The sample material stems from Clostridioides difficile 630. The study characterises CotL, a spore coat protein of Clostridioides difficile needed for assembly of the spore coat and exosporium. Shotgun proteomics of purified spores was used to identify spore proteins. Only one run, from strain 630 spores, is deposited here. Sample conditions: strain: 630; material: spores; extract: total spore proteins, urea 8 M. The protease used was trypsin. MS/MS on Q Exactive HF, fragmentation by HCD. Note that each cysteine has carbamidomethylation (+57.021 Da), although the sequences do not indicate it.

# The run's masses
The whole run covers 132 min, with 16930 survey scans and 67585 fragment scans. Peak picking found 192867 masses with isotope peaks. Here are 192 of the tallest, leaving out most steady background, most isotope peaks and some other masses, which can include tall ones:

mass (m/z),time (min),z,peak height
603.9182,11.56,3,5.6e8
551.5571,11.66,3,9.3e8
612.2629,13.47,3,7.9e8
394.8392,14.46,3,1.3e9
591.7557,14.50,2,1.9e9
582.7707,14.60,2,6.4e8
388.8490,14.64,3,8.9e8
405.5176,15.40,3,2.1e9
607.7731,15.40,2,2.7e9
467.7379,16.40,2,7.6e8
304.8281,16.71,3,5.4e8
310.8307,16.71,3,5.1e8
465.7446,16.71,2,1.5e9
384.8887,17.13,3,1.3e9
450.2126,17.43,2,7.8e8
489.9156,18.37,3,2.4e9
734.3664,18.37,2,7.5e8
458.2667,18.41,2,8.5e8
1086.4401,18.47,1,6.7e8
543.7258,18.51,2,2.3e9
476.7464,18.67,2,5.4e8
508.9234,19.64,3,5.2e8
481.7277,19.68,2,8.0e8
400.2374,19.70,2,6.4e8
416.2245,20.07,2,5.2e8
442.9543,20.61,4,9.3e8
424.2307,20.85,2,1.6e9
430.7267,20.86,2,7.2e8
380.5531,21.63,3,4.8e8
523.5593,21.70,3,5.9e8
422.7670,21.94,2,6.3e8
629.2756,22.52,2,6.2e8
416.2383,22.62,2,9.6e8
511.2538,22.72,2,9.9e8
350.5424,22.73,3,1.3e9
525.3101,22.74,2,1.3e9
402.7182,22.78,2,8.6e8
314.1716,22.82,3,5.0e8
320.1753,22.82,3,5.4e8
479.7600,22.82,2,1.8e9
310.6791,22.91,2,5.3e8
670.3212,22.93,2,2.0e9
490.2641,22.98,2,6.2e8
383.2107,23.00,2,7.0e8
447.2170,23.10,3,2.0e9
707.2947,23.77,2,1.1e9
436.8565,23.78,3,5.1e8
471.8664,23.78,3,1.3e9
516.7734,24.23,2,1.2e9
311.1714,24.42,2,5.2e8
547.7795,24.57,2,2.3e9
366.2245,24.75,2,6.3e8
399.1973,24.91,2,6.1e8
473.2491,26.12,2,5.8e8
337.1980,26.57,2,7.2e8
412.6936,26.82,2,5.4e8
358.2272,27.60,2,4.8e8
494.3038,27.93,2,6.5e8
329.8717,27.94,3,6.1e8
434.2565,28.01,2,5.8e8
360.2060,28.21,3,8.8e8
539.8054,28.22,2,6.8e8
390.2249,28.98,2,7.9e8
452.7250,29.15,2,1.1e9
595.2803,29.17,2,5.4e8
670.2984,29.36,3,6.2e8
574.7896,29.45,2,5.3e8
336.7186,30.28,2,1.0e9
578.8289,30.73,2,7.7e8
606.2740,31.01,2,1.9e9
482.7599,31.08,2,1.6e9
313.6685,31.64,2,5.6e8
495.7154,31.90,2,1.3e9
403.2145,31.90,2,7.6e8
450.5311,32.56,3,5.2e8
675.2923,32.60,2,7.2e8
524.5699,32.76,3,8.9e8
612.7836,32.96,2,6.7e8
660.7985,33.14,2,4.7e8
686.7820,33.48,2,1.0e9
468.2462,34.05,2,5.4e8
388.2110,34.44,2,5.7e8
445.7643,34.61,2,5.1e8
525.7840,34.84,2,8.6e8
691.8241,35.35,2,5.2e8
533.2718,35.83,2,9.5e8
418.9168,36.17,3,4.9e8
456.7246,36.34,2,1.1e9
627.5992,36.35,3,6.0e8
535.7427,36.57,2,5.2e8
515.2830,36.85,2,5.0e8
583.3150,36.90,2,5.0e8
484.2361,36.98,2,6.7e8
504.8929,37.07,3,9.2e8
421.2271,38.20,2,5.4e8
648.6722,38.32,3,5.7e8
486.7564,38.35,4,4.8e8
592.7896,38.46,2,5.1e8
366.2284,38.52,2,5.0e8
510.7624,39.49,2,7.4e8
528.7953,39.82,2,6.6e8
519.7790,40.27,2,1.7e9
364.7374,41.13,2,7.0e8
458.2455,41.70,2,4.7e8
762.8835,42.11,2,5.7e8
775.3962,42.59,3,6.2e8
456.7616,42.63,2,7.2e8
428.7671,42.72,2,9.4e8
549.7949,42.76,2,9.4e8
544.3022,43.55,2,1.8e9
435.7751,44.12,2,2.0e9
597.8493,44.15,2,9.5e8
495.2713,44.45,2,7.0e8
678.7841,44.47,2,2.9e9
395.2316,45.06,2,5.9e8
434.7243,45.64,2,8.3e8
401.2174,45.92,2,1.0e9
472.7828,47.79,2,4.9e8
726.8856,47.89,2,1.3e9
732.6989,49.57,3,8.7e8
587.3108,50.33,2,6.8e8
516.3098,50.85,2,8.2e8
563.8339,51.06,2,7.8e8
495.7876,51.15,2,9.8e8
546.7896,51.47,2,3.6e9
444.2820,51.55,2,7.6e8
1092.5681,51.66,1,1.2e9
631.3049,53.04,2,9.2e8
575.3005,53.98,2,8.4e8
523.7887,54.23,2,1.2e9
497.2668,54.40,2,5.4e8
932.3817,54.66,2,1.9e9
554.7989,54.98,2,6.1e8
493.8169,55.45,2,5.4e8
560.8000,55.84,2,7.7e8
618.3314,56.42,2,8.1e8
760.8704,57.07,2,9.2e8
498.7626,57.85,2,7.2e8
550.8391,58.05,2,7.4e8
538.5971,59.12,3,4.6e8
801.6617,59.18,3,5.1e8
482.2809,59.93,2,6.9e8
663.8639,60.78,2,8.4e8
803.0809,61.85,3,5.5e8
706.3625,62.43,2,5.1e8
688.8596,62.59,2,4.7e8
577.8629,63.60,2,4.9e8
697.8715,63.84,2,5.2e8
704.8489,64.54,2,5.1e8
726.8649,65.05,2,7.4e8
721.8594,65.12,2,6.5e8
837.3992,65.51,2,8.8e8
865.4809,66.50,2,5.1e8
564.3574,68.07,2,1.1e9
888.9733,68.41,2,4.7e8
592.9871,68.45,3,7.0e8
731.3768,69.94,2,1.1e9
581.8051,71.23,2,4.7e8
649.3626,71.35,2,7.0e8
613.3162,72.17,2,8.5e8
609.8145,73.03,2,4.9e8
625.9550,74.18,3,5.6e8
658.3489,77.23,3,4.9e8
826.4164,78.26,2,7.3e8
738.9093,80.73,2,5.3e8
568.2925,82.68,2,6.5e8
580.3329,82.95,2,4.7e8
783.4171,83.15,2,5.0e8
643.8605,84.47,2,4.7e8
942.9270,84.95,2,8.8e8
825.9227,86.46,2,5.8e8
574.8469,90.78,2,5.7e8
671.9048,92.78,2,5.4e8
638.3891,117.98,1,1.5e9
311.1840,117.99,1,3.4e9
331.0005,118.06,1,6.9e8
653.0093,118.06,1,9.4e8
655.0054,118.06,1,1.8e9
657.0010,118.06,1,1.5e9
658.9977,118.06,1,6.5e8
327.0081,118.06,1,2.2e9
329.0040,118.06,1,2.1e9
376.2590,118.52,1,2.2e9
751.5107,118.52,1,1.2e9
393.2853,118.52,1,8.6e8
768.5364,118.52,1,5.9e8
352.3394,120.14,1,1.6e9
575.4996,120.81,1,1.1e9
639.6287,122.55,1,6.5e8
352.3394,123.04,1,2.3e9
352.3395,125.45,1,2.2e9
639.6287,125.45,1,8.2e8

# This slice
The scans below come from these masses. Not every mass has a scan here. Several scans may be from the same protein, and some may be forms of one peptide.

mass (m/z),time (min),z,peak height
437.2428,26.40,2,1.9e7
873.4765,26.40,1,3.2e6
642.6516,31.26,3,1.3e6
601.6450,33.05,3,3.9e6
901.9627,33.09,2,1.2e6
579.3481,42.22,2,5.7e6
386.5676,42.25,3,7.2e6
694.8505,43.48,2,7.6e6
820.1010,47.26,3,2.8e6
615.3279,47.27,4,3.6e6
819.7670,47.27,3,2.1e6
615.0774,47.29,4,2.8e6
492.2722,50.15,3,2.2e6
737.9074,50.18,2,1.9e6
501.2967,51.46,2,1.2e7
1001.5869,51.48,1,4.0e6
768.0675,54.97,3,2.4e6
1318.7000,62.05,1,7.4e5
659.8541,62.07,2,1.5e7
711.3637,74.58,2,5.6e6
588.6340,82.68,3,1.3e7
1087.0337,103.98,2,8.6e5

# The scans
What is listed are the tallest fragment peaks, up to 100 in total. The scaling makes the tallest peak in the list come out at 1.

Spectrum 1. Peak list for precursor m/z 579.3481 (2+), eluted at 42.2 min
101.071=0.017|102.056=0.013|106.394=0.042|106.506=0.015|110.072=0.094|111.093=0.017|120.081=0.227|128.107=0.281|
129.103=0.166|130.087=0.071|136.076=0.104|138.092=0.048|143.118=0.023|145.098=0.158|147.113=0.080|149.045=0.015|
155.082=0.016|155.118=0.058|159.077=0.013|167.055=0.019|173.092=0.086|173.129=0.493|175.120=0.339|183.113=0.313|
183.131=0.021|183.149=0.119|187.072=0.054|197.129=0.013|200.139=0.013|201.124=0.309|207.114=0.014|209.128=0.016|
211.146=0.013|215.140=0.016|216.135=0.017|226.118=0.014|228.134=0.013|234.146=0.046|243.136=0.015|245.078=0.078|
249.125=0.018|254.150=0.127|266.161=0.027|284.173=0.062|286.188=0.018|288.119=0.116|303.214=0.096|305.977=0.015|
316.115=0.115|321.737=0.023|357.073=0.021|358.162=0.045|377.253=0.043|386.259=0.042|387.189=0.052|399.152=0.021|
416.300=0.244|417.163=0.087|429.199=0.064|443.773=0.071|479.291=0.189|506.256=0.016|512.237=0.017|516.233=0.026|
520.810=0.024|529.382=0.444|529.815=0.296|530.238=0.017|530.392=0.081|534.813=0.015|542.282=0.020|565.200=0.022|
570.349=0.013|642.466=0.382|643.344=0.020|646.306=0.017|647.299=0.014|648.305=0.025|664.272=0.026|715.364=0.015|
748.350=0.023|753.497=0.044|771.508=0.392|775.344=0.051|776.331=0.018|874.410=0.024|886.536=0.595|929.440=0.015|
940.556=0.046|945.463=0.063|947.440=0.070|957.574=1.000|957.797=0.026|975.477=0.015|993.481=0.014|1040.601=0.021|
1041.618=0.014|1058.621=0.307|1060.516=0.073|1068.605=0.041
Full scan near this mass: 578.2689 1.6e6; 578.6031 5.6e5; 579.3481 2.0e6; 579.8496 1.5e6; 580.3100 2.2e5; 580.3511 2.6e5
Possible peptides:
#1 VTADEIIIKR, firm
Protein: DNA-directed RNA polymerase subunit beta (rpoB, Q18CF1)
Marked peaks: 957.574 (y8), 886.536 (y7), 173.129 (a2), 529.382 (y4), 771.508 (y6), 642.466 (y5), 175.120 (y1), 183.113 (b2-H2O), 201.124 (b2), 1058.621 (y9), 529.815 (y9 2+), 416.300 (y3), 479.291 (y8 2+), 145.098 (internal TA-CO), 254.150 (b3-H2O), 288.119 (internal TAD), 316.115 (internal ADE), 303.214 (y2), 417.163 (internal TADE), 173.092 (internal TA), 245.078 (internal DE), 443.773 (y7 2+), 429.199 (internal ADEI), 187.072 (internal AD), 387.189 (b4), 940.556 (y8-NH3), 358.162 (internal DEI), 753.497 (y6-H2O), 377.253 (y6-H2O 2+), 386.259 (y6 2+), 516.233 (b5), 520.810 (y9-H2O 2+), 321.737 (y5 2+), 286.188 (y2-NH3), 215.140 (internal EI-CO), 155.082 (internal TA-H2O), 243.136 (internal EI), 159.077 (internal AD-CO), 102.056 (immonium E), 570.349 (precursor-H2O 2+)

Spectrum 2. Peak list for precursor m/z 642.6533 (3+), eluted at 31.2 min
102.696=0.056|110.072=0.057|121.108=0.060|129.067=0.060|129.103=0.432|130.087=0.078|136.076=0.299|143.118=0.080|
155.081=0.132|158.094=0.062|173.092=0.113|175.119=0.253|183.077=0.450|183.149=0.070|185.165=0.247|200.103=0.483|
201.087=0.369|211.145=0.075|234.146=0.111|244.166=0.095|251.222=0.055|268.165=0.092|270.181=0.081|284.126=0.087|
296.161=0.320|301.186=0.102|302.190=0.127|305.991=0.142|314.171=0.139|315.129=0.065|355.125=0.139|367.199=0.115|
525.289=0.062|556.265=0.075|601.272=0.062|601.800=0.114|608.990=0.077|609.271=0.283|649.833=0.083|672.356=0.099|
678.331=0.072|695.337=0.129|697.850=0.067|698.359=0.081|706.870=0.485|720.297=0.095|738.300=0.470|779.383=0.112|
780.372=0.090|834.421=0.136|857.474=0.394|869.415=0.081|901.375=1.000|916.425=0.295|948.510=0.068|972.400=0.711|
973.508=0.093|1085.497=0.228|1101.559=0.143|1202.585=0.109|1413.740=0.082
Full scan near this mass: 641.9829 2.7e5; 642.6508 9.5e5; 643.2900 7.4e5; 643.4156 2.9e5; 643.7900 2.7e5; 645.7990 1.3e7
Possible peptides:
#1 AQANEPLTEDGKFVNHR, firm
Protein: DNA-directed RNA polymerase subunit beta (rpoB, Q18CF1)
Marked peaks: 706.870 (y12 2+), 200.103 (b2), 183.077 (b2-NH3), 857.474 (y7), 175.119 (y1), 1101.559 (y9), 601.800 (y10 2+), 1202.585 (y10), 672.356 (y5), 649.833 (y11-NH3 2+), 698.359 (y12-NH3 2+), 556.265 (internal PLTED), 315.129 (internal ANE), 525.289 (y4), 158.094 (y1-NH3), 110.072 (immonium H)

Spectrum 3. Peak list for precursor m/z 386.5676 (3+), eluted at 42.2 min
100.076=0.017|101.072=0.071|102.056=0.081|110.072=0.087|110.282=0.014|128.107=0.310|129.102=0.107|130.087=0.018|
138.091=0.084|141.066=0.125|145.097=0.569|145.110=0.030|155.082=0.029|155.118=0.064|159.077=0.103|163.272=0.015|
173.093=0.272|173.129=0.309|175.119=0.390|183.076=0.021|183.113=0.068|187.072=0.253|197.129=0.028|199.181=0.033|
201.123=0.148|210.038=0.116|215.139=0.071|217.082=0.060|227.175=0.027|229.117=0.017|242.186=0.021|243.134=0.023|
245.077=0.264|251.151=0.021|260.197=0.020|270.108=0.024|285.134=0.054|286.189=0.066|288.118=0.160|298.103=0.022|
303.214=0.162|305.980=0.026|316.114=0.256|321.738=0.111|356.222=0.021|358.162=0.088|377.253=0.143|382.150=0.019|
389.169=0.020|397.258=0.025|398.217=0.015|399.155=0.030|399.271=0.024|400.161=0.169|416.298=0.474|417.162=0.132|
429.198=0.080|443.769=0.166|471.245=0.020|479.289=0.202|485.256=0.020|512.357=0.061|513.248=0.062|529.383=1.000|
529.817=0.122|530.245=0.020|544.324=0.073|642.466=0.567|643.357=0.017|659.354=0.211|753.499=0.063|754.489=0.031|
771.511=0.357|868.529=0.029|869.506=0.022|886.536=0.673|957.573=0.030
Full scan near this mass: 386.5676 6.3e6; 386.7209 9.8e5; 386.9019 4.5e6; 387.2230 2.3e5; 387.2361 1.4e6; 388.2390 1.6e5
The same neutral mass as scan 1, at another charge and at about the same time. The peaks in common include scan 1's y5, y5 2+, y6, y7, y7 2+, y8, y8 2+ and y9 2+.
Possible peptides:
#1 VTADEIIIKR, firm
Protein: DNA-directed RNA polymerase subunit beta (rpoB, Q18CF1)
Marked peaks: 529.383 (y4), 886.536 (y7), 145.097 (internal TA-CO), 642.466 (y5), 416.298 (y3), 175.119 (y1), 771.511 (y6), 173.129 (a2), 173.093 (internal TA), 245.077 (internal DE), 316.114 (internal ADE), 187.072 (internal AD), 479.289 (y8 2+), 443.769 (y7 2+), 303.214 (y2), 288.118 (internal TAD), 201.123 (b2), 377.253 (y6-H2O 2+), 417.162 (internal TADE), 529.817 (y9 2+), 321.738 (y5 2+), 159.077 (internal AD-CO), 358.162 (internal DEI), 102.056 (immonium E), 429.198 (internal ADEI), 215.139 (internal EI-CO), 183.113 (b2-H2O), 286.189 (y2-NH3), 753.499 (y6-H2O), 512.357 (y4-NH3), 217.082 (internal DE-CO), 199.181 (internal II-CO), 754.489 (y6-NH3), 957.573 (y8), 155.082 (internal TA-H2O), 868.529 (y7-H2O), 227.175 (internal II), 270.108 (internal TAD-H2O), 399.271 (y3-NH3), 243.134 (internal EI), 869.506 (y7-NH3), 298.103 (internal ADE-H2O), 242.186 (internal IK), 471.245 (internal DEII)

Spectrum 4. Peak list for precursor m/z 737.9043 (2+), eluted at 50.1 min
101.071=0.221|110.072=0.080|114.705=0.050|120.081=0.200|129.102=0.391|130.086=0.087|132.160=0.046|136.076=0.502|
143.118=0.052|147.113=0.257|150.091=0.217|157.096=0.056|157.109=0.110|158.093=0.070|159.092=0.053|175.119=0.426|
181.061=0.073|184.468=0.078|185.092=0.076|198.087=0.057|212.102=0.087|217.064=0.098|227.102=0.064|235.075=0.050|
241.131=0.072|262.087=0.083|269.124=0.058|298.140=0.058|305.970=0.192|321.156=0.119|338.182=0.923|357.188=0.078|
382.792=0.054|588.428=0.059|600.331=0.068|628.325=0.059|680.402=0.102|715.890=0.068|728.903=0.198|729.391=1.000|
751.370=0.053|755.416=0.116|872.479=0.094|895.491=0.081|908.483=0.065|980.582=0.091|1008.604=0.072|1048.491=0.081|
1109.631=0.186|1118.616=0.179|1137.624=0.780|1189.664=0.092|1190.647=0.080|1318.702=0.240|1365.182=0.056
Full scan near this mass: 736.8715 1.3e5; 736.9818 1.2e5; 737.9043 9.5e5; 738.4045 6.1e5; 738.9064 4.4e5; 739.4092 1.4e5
Possible peptides:
#1 REAPIIGTGIEYR, firm
Protein: DNA-directed RNA polymerase subunit beta (rpoB, Q18CF1)
Marked peaks: 729.391 (precursor-NH3 2+), 338.182 (y2), 1137.624 (b11), 136.076 (immonium Y), 175.119 (y1), 1318.702 (y12), 728.903 (precursor-H2O 2+), 1109.631 (a11), 1118.616 (y10), 321.156 (y2-NH3), 157.109 (y1-H2O), 680.402 (b6), 1189.664 (y11), 895.491 (b9), 357.188 (b3), 158.093 (y1-NH3), 908.483 (y8), 269.124 (b2-NH3), 298.140 (internal EAP)

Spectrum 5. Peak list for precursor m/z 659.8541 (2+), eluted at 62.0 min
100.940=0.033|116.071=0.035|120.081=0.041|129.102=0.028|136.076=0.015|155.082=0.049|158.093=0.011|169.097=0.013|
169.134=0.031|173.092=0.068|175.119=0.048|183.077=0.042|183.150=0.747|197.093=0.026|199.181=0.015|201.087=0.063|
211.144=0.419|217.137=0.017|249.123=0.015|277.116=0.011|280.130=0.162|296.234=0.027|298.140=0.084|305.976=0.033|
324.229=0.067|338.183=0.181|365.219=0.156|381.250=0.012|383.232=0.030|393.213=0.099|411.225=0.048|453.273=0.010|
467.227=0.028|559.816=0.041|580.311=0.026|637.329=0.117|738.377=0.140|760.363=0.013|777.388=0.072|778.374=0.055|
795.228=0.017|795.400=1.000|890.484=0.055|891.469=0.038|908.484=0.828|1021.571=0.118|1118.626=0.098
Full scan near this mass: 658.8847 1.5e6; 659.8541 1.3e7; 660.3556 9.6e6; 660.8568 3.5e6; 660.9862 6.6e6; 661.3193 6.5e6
Relative to scan 4, the neutral mass is about 156.10 Da lighter. Shared peaks include that scan's y1, y2, y8 and y10. Shifted by that mass: that scan's b3 to 201.087 (b2 here).
Possible peptides:
#1 EAPIIGTGIEYR, firm
Protein: DNA-directed RNA polymerase subunit beta (rpoB, Q18CF1)
Marked peaks: 795.400 (y7), 908.484 (y8), 183.150 (internal PI-CO), 211.144 (internal PI), 338.183 (y2), 280.130 (b3-H2O), 738.377 (y6), 1021.571 (y9), 637.329 (y5), 393.213 (b4-H2O), 1118.626 (y10), 298.140 (b3), 777.388 (y7-H2O), 173.092 (a2), 324.229 (internal PII), 201.087 (b2), 890.484 (y8-H2O), 778.374 (y7-NH3), 175.119 (y1), 411.225 (b4), 183.077 (b2-H2O), 559.816 (y10 2+), 891.469 (y8-NH3), 383.232 (a4), 467.227 (y3), 580.311 (y4), 136.076 (immonium Y), 169.097 (internal AP), 381.250 (internal PIIG), 158.093 (y1-NH3)

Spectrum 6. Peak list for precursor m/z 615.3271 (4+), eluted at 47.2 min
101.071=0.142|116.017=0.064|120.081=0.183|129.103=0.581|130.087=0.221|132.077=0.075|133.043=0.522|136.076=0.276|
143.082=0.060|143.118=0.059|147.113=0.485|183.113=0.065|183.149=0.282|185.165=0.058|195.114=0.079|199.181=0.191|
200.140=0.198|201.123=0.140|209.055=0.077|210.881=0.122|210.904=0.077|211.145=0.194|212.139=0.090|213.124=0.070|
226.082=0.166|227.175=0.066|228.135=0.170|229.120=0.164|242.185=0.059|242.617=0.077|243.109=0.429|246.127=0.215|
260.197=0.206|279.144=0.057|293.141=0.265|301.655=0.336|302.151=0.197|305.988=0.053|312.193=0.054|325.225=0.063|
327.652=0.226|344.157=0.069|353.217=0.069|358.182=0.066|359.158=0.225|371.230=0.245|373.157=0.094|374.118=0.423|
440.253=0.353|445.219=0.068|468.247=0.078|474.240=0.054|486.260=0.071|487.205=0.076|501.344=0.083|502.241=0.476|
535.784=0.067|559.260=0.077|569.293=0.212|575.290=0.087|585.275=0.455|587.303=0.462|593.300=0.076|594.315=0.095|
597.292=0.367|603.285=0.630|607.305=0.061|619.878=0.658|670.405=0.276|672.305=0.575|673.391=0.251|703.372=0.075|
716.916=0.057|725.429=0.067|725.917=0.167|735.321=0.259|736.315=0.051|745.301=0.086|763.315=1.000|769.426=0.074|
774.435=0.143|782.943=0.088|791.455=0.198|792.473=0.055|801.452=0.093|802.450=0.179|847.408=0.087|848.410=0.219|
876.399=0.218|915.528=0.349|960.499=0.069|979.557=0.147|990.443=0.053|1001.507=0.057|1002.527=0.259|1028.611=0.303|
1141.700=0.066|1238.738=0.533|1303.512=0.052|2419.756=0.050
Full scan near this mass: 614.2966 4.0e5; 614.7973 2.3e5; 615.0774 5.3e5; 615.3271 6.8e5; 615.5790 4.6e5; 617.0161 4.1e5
Possible peptides:
#1 RSNSGTCINQTPIINKGDQIIK picked at isotope +1, firm
Protein: DNA-directed RNA polymerase subunit beta (rpoB, Q18CF1)
Marked peaks: 763.315 (b7), 619.878 (y11 2+), 603.285 (b6), 129.103 (y1-H2O), 1238.738 (y11), 133.043 (immonium C(cam)), 147.113 (y1), 502.241 (b5), 585.275 (b6-H2O), 243.109 (b5-NH3 2+), 440.253 (internal QTPI), 915.528 (y8), 1028.611 (y9), 183.149 (internal PI-CO), 670.405 (y12 2+), 293.141 (b6-H2O 2+), 735.321 (a7), 673.391 (y6), 130.087 (y1-NH3), 848.410 (a8), 876.399 (b8), 260.197 (y2), 200.140 (internal IN-CO), 791.455 (y14 2+), 302.151 (b6 2+), 211.145 (internal PI), 199.181 (internal II-CO), 228.135 (internal IN), 725.917 (y13-NH3 2+), 101.071 (immonium Q), 373.157 (b7-H2O 2+), 782.943 (y14-NH3 2+), 575.290 (a6), 745.301 (b7-H2O), 501.344 (y4), 242.617 (b5-H2O 2+), 487.205 (b9-NH3 2+), 344.157 (internal NQT), 445.219 (b4), 725.429 (y13-H2O 2+), 1141.700 (y10), 227.175 (internal II), 358.182 (b3), 242.185 (y2-H2O), 312.193 (internal TPI), 474.240 (a5), 990.443 (b9)

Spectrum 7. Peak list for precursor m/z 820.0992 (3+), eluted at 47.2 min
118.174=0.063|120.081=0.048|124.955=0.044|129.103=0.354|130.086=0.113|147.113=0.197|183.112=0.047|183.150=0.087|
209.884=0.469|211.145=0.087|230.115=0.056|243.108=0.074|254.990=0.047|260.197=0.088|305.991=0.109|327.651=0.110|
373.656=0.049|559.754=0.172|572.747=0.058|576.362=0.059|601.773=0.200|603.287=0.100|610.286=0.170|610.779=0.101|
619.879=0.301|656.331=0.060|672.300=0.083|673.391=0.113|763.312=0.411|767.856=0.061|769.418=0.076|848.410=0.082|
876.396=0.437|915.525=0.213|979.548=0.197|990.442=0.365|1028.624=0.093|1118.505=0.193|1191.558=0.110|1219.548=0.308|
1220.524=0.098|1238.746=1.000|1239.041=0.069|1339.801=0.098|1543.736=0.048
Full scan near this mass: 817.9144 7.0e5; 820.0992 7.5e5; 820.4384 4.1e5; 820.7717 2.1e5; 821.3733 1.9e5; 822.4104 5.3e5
Possible peptides:
#1 RSNSGTCINQTPIINKGDQIIK picked at isotope +1, firm
Protein: DNA-directed RNA polymerase subunit beta (rpoB, Q18CF1)
Marked peaks: 1238.746 (y11), 876.396 (b8), 763.312 (b7), 990.442 (b9), 129.103 (y1-H2O), 1219.548 (b11), 619.879 (y11 2+), 915.525 (y8), 601.773 (b11-NH3 2+), 147.113 (y1), 1118.505 (b10), 559.754 (b10 2+), 610.286 (b11 2+), 673.391 (y6), 130.086 (y1-NH3), 1191.558 (a11), 603.287 (b6), 1339.801 (y12), 1028.624 (y9), 260.197 (y2), 183.150 (internal PI-CO), 211.145 (internal PI), 848.410 (a8), 243.108 (b5-NH3 2+), 230.115 (internal QT)

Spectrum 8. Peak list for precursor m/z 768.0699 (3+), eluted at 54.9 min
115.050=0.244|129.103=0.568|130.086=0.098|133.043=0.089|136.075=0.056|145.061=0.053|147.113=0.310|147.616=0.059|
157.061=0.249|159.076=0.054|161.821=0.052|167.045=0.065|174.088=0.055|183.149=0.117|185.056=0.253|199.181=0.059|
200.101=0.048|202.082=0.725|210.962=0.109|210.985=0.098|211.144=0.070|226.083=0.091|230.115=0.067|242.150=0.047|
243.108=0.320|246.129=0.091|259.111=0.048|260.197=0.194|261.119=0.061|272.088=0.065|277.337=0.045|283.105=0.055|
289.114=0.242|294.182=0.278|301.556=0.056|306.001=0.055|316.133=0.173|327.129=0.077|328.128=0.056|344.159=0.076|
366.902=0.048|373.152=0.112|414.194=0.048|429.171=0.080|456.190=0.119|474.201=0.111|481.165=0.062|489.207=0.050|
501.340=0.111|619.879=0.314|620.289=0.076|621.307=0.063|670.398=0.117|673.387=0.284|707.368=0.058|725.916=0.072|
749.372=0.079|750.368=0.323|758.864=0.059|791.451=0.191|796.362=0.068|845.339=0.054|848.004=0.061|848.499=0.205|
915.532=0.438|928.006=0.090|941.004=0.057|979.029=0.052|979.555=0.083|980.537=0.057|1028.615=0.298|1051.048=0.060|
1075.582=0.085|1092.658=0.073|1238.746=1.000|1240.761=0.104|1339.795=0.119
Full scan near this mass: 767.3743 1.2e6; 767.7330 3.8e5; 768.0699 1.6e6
Possible peptides:
#1 SNSGTCINQTPIINKGDQIIK picked at isotope +1, firm
Protein: DNA-directed RNA polymerase subunit beta (rpoB, Q18CF1)
Marked peaks: 1238.746 (y11), 202.082 (b2), 129.103 (y1-H2O), 915.532 (y8), 243.108 (internal NQ), 619.879 (y11 2+), 147.113 (y1), 1028.615 (y9), 673.387 (y6), 185.056 (b2-NH3), 289.114 (b3), 260.197 (y2), 791.451 (y14 2+), 1339.795 (y12), 183.149 (internal PI-CO), 670.398 (y12 2+), 501.340 (y4), 130.086 (y1-NH3), 928.006 (y16 2+), 133.043 (immonium C(cam)), 429.171 (b5-H2O), 344.159 (internal NQT), 725.916 (y13-NH3 2+), 211.144 (internal PI), 230.115 (internal QT), 272.088 (b3-NH3), 261.119 (a3), 328.128 (b4-H2O), 174.088 (a2), 159.076 (internal GT), 145.061 (internal SG), 242.150 (internal QI)

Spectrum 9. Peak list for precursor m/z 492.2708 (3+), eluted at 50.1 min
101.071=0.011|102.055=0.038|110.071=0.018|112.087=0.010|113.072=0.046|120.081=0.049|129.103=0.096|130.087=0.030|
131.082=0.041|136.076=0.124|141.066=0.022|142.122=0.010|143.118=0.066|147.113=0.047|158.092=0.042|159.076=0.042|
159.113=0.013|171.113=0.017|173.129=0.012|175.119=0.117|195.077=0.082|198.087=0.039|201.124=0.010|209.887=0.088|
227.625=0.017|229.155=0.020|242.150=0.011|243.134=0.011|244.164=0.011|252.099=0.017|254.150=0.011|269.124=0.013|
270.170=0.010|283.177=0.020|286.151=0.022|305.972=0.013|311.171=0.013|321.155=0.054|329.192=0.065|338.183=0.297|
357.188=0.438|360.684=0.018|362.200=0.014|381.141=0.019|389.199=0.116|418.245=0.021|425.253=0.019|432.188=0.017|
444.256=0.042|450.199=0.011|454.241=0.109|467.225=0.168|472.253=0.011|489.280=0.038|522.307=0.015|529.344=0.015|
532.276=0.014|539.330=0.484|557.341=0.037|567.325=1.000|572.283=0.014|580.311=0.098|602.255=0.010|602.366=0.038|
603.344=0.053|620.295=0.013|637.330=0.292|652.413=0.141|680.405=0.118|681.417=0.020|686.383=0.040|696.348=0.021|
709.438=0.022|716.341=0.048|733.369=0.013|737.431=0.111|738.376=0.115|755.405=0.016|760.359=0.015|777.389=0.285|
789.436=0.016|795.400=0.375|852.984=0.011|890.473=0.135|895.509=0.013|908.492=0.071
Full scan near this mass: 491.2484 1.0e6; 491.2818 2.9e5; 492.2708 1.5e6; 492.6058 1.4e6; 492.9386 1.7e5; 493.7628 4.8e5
Same neutral mass as scan 4, in a different charge state and at about the same time. Recurring here: scan 4's b3, b6, y1, y2 and y8.
Possible peptides:
#1 REAPIIGTGIEYR, firm
Protein: DNA-directed RNA polymerase subunit beta (rpoB, Q18CF1)
Marked peaks: 567.325 (b5), 539.330 (a5), 357.188 (b3), 795.400 (y7), 338.183 (y2), 637.330 (y5), 777.389 (y7-H2O), 467.225 (y3), 652.413 (a6), 890.473 (y8-H2O), 136.076 (immonium Y), 680.405 (b6), 175.119 (y1), 389.199 (y7-H2O 2+), 738.376 (y6), 737.431 (b7), 454.241 (b4), 580.311 (y4), 908.492 (y8), 143.118 (internal IG-CO), 329.192 (a3), 321.155 (y2-NH3), 159.076 (internal GT), 158.092 (y1-NH3), 131.082 (internal GT-CO), 102.055 (immonium E), 286.151 (b2), 709.438 (a7), 141.066 (internal GT-H2O), 360.684 (y6-H2O 2+), 171.113 (internal IG), 227.625 (b4 2+), 269.124 (b2-NH3), 450.199 (y3-NH3), 243.134 (internal IE), 112.087 (immonium R-NH3)

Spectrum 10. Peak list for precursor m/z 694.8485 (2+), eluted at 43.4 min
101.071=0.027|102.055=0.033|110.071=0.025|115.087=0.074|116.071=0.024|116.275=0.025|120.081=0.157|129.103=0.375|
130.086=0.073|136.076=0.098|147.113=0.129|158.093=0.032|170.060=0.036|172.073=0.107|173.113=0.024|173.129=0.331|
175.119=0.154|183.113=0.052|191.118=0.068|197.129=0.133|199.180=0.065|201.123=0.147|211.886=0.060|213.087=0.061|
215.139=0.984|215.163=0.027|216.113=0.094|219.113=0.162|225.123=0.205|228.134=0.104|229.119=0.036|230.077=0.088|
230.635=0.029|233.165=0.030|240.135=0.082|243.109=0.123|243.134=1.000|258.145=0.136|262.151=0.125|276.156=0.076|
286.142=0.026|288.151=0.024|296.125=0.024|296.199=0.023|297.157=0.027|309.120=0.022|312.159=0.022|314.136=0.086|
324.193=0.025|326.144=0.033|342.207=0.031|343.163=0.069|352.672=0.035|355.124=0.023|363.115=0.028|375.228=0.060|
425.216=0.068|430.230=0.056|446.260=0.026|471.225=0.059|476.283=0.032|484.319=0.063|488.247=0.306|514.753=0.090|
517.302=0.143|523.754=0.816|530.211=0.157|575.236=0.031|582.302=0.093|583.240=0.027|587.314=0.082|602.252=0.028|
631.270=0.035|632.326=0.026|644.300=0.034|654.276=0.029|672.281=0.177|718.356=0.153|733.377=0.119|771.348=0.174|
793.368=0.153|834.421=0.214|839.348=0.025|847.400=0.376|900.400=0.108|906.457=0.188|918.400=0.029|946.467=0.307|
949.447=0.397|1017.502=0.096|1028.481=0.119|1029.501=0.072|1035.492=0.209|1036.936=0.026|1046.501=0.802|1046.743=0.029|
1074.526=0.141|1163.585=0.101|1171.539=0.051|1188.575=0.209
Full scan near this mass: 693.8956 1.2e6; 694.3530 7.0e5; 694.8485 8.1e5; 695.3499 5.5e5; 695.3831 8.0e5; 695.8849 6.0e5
Possible peptides:
#1 TVNGAVEMVPESR, firm
Protein: DNA-directed RNA polymerase subunit beta (rpoB, Q18CF1)
Marked peaks: 847.400 (y7), 173.129 (a2), 946.467 (y8), 488.247 (y4), 1188.575 (y11), 175.119 (y1), 718.356 (y6), 201.123 (b2), 1074.526 (y10), 262.151 (y2), 243.109 (internal NGA), 228.134 (internal GAV), 1017.502 (y9), 314.136 (internal PES), 587.314 (y5), 425.216 (b5-H2O), 471.225 (y4-NH3), 183.113 (b2-H2O), 1171.539 (y11-NH3), 102.055 (immonium E), 158.093 (y1-NH3), 297.157 (b3-H2O), 296.125 (internal PES-H2O)

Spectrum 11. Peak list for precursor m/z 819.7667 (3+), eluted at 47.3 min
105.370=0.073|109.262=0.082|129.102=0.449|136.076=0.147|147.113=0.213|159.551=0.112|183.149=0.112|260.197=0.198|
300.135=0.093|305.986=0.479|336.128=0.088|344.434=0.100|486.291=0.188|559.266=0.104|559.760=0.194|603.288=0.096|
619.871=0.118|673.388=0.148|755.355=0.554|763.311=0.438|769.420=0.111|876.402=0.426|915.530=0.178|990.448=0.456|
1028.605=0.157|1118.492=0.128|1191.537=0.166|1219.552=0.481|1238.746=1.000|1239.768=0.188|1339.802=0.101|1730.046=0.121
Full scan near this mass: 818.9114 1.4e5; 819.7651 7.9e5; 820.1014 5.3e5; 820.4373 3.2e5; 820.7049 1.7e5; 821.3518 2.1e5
Possible peptides:
#1 RSNSGTCINQTPIINKGDQIIK, firm
Protein: DNA-directed RNA polymerase subunit beta (rpoB, Q18CF1)
Marked peaks: 1238.746 (y11), 1219.552 (b11), 990.448 (b9), 129.102 (y1-H2O), 763.311 (b7), 876.402 (b8), 147.113 (y1), 260.197 (y2), 559.760 (b10 2+), 915.530 (y8), 1028.605 (y9), 673.388 (y6), 1118.492 (b10), 619.871 (y11 2+), 1339.802 (y12), 603.288 (b6)

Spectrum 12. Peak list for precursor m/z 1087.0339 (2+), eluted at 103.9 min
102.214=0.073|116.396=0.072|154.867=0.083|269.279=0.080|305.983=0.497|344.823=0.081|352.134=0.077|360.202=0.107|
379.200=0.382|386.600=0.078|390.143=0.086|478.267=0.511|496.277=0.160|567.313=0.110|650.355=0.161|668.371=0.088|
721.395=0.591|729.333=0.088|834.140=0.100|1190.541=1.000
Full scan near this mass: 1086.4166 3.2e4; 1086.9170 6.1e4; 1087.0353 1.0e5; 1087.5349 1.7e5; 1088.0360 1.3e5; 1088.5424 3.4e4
Possible peptides:
#1 (pyro)-QVVSVATAMIPFLENDDANR, good
Protein: DNA-directed RNA polymerase subunit beta (rpoB, Q18CF1)
Marked peaks: 1190.541 (y10), 721.395 (b8-H2O), 478.267 (b5-H2O), 379.200 (b4-H2O), 650.355 (b7-H2O), 496.277 (b5), 567.313 (b6), 360.202 (y3), 668.371 (b7)

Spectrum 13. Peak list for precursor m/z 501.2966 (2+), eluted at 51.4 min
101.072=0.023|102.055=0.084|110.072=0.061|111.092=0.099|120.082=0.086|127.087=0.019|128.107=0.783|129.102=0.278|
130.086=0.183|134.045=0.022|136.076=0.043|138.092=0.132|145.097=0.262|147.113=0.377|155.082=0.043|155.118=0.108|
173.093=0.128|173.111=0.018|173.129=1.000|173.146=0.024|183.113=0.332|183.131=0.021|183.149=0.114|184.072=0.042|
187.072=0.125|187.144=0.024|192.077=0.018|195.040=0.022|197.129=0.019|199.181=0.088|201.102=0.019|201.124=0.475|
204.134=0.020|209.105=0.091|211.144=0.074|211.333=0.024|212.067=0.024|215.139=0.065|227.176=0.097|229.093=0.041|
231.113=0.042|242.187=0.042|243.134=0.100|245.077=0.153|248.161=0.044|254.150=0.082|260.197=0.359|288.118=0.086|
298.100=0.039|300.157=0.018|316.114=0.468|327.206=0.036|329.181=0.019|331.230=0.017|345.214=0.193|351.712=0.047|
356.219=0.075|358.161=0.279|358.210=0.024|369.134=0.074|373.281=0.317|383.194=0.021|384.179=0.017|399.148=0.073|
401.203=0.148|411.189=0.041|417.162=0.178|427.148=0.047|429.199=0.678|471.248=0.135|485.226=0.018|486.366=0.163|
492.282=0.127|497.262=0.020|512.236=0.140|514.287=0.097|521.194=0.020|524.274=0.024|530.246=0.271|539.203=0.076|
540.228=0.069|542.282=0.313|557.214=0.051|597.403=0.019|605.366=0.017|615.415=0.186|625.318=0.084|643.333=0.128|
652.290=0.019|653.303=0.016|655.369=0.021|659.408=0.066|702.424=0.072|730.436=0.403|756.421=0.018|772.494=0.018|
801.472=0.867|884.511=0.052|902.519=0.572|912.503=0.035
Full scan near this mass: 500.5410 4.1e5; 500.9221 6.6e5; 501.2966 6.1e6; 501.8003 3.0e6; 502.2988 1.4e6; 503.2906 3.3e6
Compared with scan 3, the neutral mass is about 156.10 Da lighter. Shared peaks include that scan's b2. Moved by the same mass: scan 3's y2 to 147.113 (y1 here), y3 to 260.197 (y2 here), y4 to 373.281 (y3 here), y5 to 486.366 (y4 here), y7 to 730.436 (y6 here).
Possible peptides:
#1 VTADEIIIK, firm
Protein: DNA-directed RNA polymerase subunit beta (rpoB, Q18CF1)
Marked peaks: 173.129 (a2), 801.472 (y7), 429.199 (internal ADEI), 902.519 (y8), 201.124 (b2), 316.114 (internal ADE), 730.436 (y6), 147.113 (y1), 260.197 (y2), 183.113 (b2-H2O), 373.281 (y3), 358.161 (internal DEI), 129.102 (y1-H2O), 145.097 (internal TA-CO), 130.086 (y1-NH3), 417.162 (internal TADE), 486.366 (y4), 245.077 (internal DE), 471.248 (internal DEII), 173.093 (internal TA), 187.072 (internal AD), 243.134 (internal EI), 227.176 (internal II), 199.181 (internal II-CO), 288.118 (internal TAD), 102.055 (immonium E), 254.150 (b3-H2O), 356.219 (internal EII), 215.139 (internal EI-CO), 884.511 (y8-H2O), 155.082 (internal TA-H2O), 242.187 (y2-H2O), 597.403 (y5-H2O)
Looks chimeric with: AHCSTLEPIFPTK, charge 3, m/z 500.92; its peaks: 209.105 (b2), 248.161 (y2), 345.214 (y3), 369.134 (b3), 492.282 (y4), 557.214 (b5), 605.366 (y5), 702.424 (y6)

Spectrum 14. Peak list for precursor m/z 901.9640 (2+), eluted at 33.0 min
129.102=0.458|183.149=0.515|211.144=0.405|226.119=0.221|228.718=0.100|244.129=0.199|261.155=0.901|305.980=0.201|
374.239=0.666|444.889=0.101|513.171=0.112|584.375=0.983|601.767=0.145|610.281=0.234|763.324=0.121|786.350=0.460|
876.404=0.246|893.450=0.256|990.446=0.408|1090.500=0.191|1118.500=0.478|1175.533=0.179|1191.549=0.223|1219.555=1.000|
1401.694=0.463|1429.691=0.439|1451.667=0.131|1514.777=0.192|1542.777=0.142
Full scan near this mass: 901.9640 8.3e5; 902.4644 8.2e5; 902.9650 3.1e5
Against scan 11, the neutral mass is about 654.36 Da lighter. The peaks in common include scan 11's b7, b8, b9, b10 and b11. Moved by the same mass: scan 11's y9 to 374.239 (y3 here), y11 to 584.375 (y5 here).
Possible peptides:
#1 RSNSGTCINQTPIINK, good
Protein: DNA-directed RNA polymerase subunit beta (rpoB, Q18CF1)
Marked peaks: 1219.555 (b11), 584.375 (y5), 261.155 (y2), 374.239 (y3), 183.149 (internal PI-CO), 1118.500 (b10), 1401.694 (a13), 129.102 (y1-H2O), 1429.691 (b13), 990.446 (b9), 211.144 (internal PI), 893.450 (precursor-NH3 2+), 876.404 (b8), 610.281 (b11 2+), 244.129 (y2-NH3), 1514.777 (a14), 601.767 (b11-NH3 2+), 1542.777 (b14), 763.324 (b7)

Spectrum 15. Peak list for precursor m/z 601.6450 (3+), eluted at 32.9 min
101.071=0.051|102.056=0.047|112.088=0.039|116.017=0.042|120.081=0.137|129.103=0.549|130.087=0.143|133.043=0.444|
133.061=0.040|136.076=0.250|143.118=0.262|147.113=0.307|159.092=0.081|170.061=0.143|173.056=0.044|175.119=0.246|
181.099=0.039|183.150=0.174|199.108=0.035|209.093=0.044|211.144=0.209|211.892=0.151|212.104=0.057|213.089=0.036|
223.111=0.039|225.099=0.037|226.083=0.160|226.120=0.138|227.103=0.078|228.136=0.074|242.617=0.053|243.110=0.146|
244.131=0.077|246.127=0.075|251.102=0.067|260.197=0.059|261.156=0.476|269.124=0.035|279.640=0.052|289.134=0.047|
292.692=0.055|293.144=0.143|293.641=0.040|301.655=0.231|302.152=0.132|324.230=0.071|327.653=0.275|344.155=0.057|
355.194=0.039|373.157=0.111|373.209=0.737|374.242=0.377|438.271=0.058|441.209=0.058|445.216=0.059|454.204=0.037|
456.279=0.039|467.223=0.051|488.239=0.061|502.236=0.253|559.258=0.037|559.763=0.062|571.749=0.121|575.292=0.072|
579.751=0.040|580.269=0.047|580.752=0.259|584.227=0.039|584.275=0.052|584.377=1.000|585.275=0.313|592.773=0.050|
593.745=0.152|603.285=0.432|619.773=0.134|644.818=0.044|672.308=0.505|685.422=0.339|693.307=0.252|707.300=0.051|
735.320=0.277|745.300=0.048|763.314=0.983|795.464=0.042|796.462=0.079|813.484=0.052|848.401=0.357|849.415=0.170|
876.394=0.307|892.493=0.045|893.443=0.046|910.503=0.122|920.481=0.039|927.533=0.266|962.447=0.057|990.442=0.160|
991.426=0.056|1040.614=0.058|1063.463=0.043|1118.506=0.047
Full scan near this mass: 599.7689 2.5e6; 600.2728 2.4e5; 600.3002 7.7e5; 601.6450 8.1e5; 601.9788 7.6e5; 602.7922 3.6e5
The same neutral mass as scan 14, in a different charge state and at about the same time. The peaks in common include scan 14's b7, b8, b9, b10, y2, y3 and y5.
Possible peptides:
#1 RSNSGTCINQTPIINK, firm
Protein: DNA-directed RNA polymerase subunit beta (rpoB, Q18CF1)
Marked peaks: 584.377 (y5), 763.314 (b7), 129.103 (y1-H2O), 261.156 (y2), 133.043 (immonium C(cam)), 603.285 (b6), 374.242 (y3), 848.401 (a8), 685.422 (y6), 585.275 (b6-H2O), 147.113 (y1), 876.394 (b8), 735.320 (a7), 927.533 (y8), 502.236 (b5), 211.144 (internal PI), 183.150 (internal PI-CO), 990.442 (b9), 243.110 (b5-NH3 2+), 293.144 (b6-H2O 2+), 130.087 (y1-NH3), 910.503 (y8-NH3), 373.157 (b7-H2O 2+), 796.462 (y7-NH3), 244.131 (y2-NH3), 228.136 (internal IN), 575.292 (a6), 324.230 (internal PII), 559.763 (b10 2+), 445.216 (b4), 438.271 (internal PIIN), 441.209 (internal NQTP), 1040.614 (y9), 962.447 (a9), 344.155 (internal NQT), 292.692 (y5 2+), 242.617 (b5-H2O 2+), 813.484 (y7), 101.071 (immonium Q), 745.300 (b7-H2O), 1118.506 (b10), 795.464 (y7-H2O), 181.099 (internal TP-H2O), 112.088 (immonium R-NH3), 223.111 (b4 2+), 199.108 (internal TP)

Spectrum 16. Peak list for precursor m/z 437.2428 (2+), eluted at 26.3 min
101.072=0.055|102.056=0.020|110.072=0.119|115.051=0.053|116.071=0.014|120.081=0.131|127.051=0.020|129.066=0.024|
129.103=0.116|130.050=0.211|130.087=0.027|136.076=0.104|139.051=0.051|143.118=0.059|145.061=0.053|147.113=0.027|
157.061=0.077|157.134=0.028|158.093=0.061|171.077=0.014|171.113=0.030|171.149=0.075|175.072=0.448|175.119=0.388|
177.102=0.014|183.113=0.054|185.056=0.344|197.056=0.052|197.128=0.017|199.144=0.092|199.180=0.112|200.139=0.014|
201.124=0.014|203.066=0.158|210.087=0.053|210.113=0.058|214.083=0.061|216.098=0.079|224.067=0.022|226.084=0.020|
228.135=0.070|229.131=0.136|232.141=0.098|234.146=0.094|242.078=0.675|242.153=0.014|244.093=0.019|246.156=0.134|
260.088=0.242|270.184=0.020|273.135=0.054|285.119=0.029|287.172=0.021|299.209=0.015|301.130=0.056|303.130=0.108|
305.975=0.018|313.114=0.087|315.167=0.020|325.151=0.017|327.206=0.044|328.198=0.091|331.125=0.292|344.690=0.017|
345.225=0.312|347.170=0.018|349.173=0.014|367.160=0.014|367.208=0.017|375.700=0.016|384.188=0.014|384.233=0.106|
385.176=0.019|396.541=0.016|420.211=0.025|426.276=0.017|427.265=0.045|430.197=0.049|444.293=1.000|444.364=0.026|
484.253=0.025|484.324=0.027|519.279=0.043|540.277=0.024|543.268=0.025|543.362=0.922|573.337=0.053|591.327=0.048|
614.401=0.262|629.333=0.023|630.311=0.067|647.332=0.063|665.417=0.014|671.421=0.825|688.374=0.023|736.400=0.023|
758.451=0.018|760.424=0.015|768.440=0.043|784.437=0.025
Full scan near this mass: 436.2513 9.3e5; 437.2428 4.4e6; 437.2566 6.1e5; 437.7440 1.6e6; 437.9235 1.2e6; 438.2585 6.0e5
Possible peptides:
#1 DSGAVVVAR, firm
Protein: DNA-directed RNA polymerase subunit beta (rpoB, Q18CF1)
Marked peaks: 444.293 (y4), 543.362 (y5), 671.421 (y7), 242.078 (b3-H2O), 175.072 (a2), 175.119 (y1), 185.056 (b2-H2O), 345.225 (y3), 331.125 (b4), 614.401 (y6), 260.088 (b3), 203.066 (b2), 229.131 (y2-NH3), 246.156 (y2), 303.130 (a4), 199.144 (internal VV), 328.198 (y3-NH3), 313.114 (b4-H2O), 216.098 (internal SGA), 171.149 (internal VV-CO), 228.135 (internal GAV), 158.093 (y1-NH3), 143.118 (internal AV-CO), 101.072 (internal GA-CO), 145.061 (internal SG), 430.197 (b5), 427.265 (y4-NH3), 327.206 (internal GAVV), 171.113 (internal AV), 129.066 (internal GA), 127.051 (internal SG-H2O), 315.167 (internal SGAV), 270.184 (internal AVV), 758.451 (y8)

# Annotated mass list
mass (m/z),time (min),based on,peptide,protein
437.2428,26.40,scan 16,DSGAVVVAR,rpoB
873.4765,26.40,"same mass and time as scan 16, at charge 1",DSGAVVVAR,rpoB
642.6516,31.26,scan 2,AQANEPLTEDGKFVNHR,rpoB
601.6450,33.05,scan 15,RSNSGTCINQTPIINK,rpoB
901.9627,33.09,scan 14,RSNSGTCINQTPIINK,rpoB
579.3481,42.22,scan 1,VTADEIIIKR,rpoB
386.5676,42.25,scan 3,VTADEIIIKR,rpoB
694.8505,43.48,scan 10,TVNGAVEMVPESR,rpoB
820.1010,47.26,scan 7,RSNSGTCINQTPIINKGDQIIK picked at isotope +1,rpoB
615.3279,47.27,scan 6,RSNSGTCINQTPIINKGDQIIK picked at isotope +1,rpoB
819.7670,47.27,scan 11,RSNSGTCINQTPIINKGDQIIK,rpoB
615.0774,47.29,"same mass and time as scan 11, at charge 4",RSNSGTCINQTPIINKGDQIIK,rpoB
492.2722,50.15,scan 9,REAPIIGTGIEYR,rpoB
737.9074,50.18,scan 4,REAPIIGTGIEYR,rpoB
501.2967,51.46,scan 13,VTADEIIIK,rpoB
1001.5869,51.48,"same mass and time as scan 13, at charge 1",VTADEIIIK,rpoB
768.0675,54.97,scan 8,SNSGTCINQTPIINKGDQIIK picked at isotope +1,rpoB
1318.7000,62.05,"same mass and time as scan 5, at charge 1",EAPIIGTGIEYR,rpoB
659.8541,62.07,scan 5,EAPIIGTGIEYR,rpoB
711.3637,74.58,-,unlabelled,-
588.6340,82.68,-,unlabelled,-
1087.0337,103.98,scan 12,(pyro)-QVVSVATAMIPFLENDDANR,rpoB

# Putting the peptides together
- Scans 1, 2, 3, 4, 5, 6, 7, 8, 9, 10, 11, 12, 13, 14, 15 and 16: 11 peptides of DNA-directed RNA polymerase subunit beta (rpoB, Q18CF1). These scans cover residues 595-611, 616-628, 638-657, 674-686, 690-698, 706-715 and 730-751 of its 1238 residues.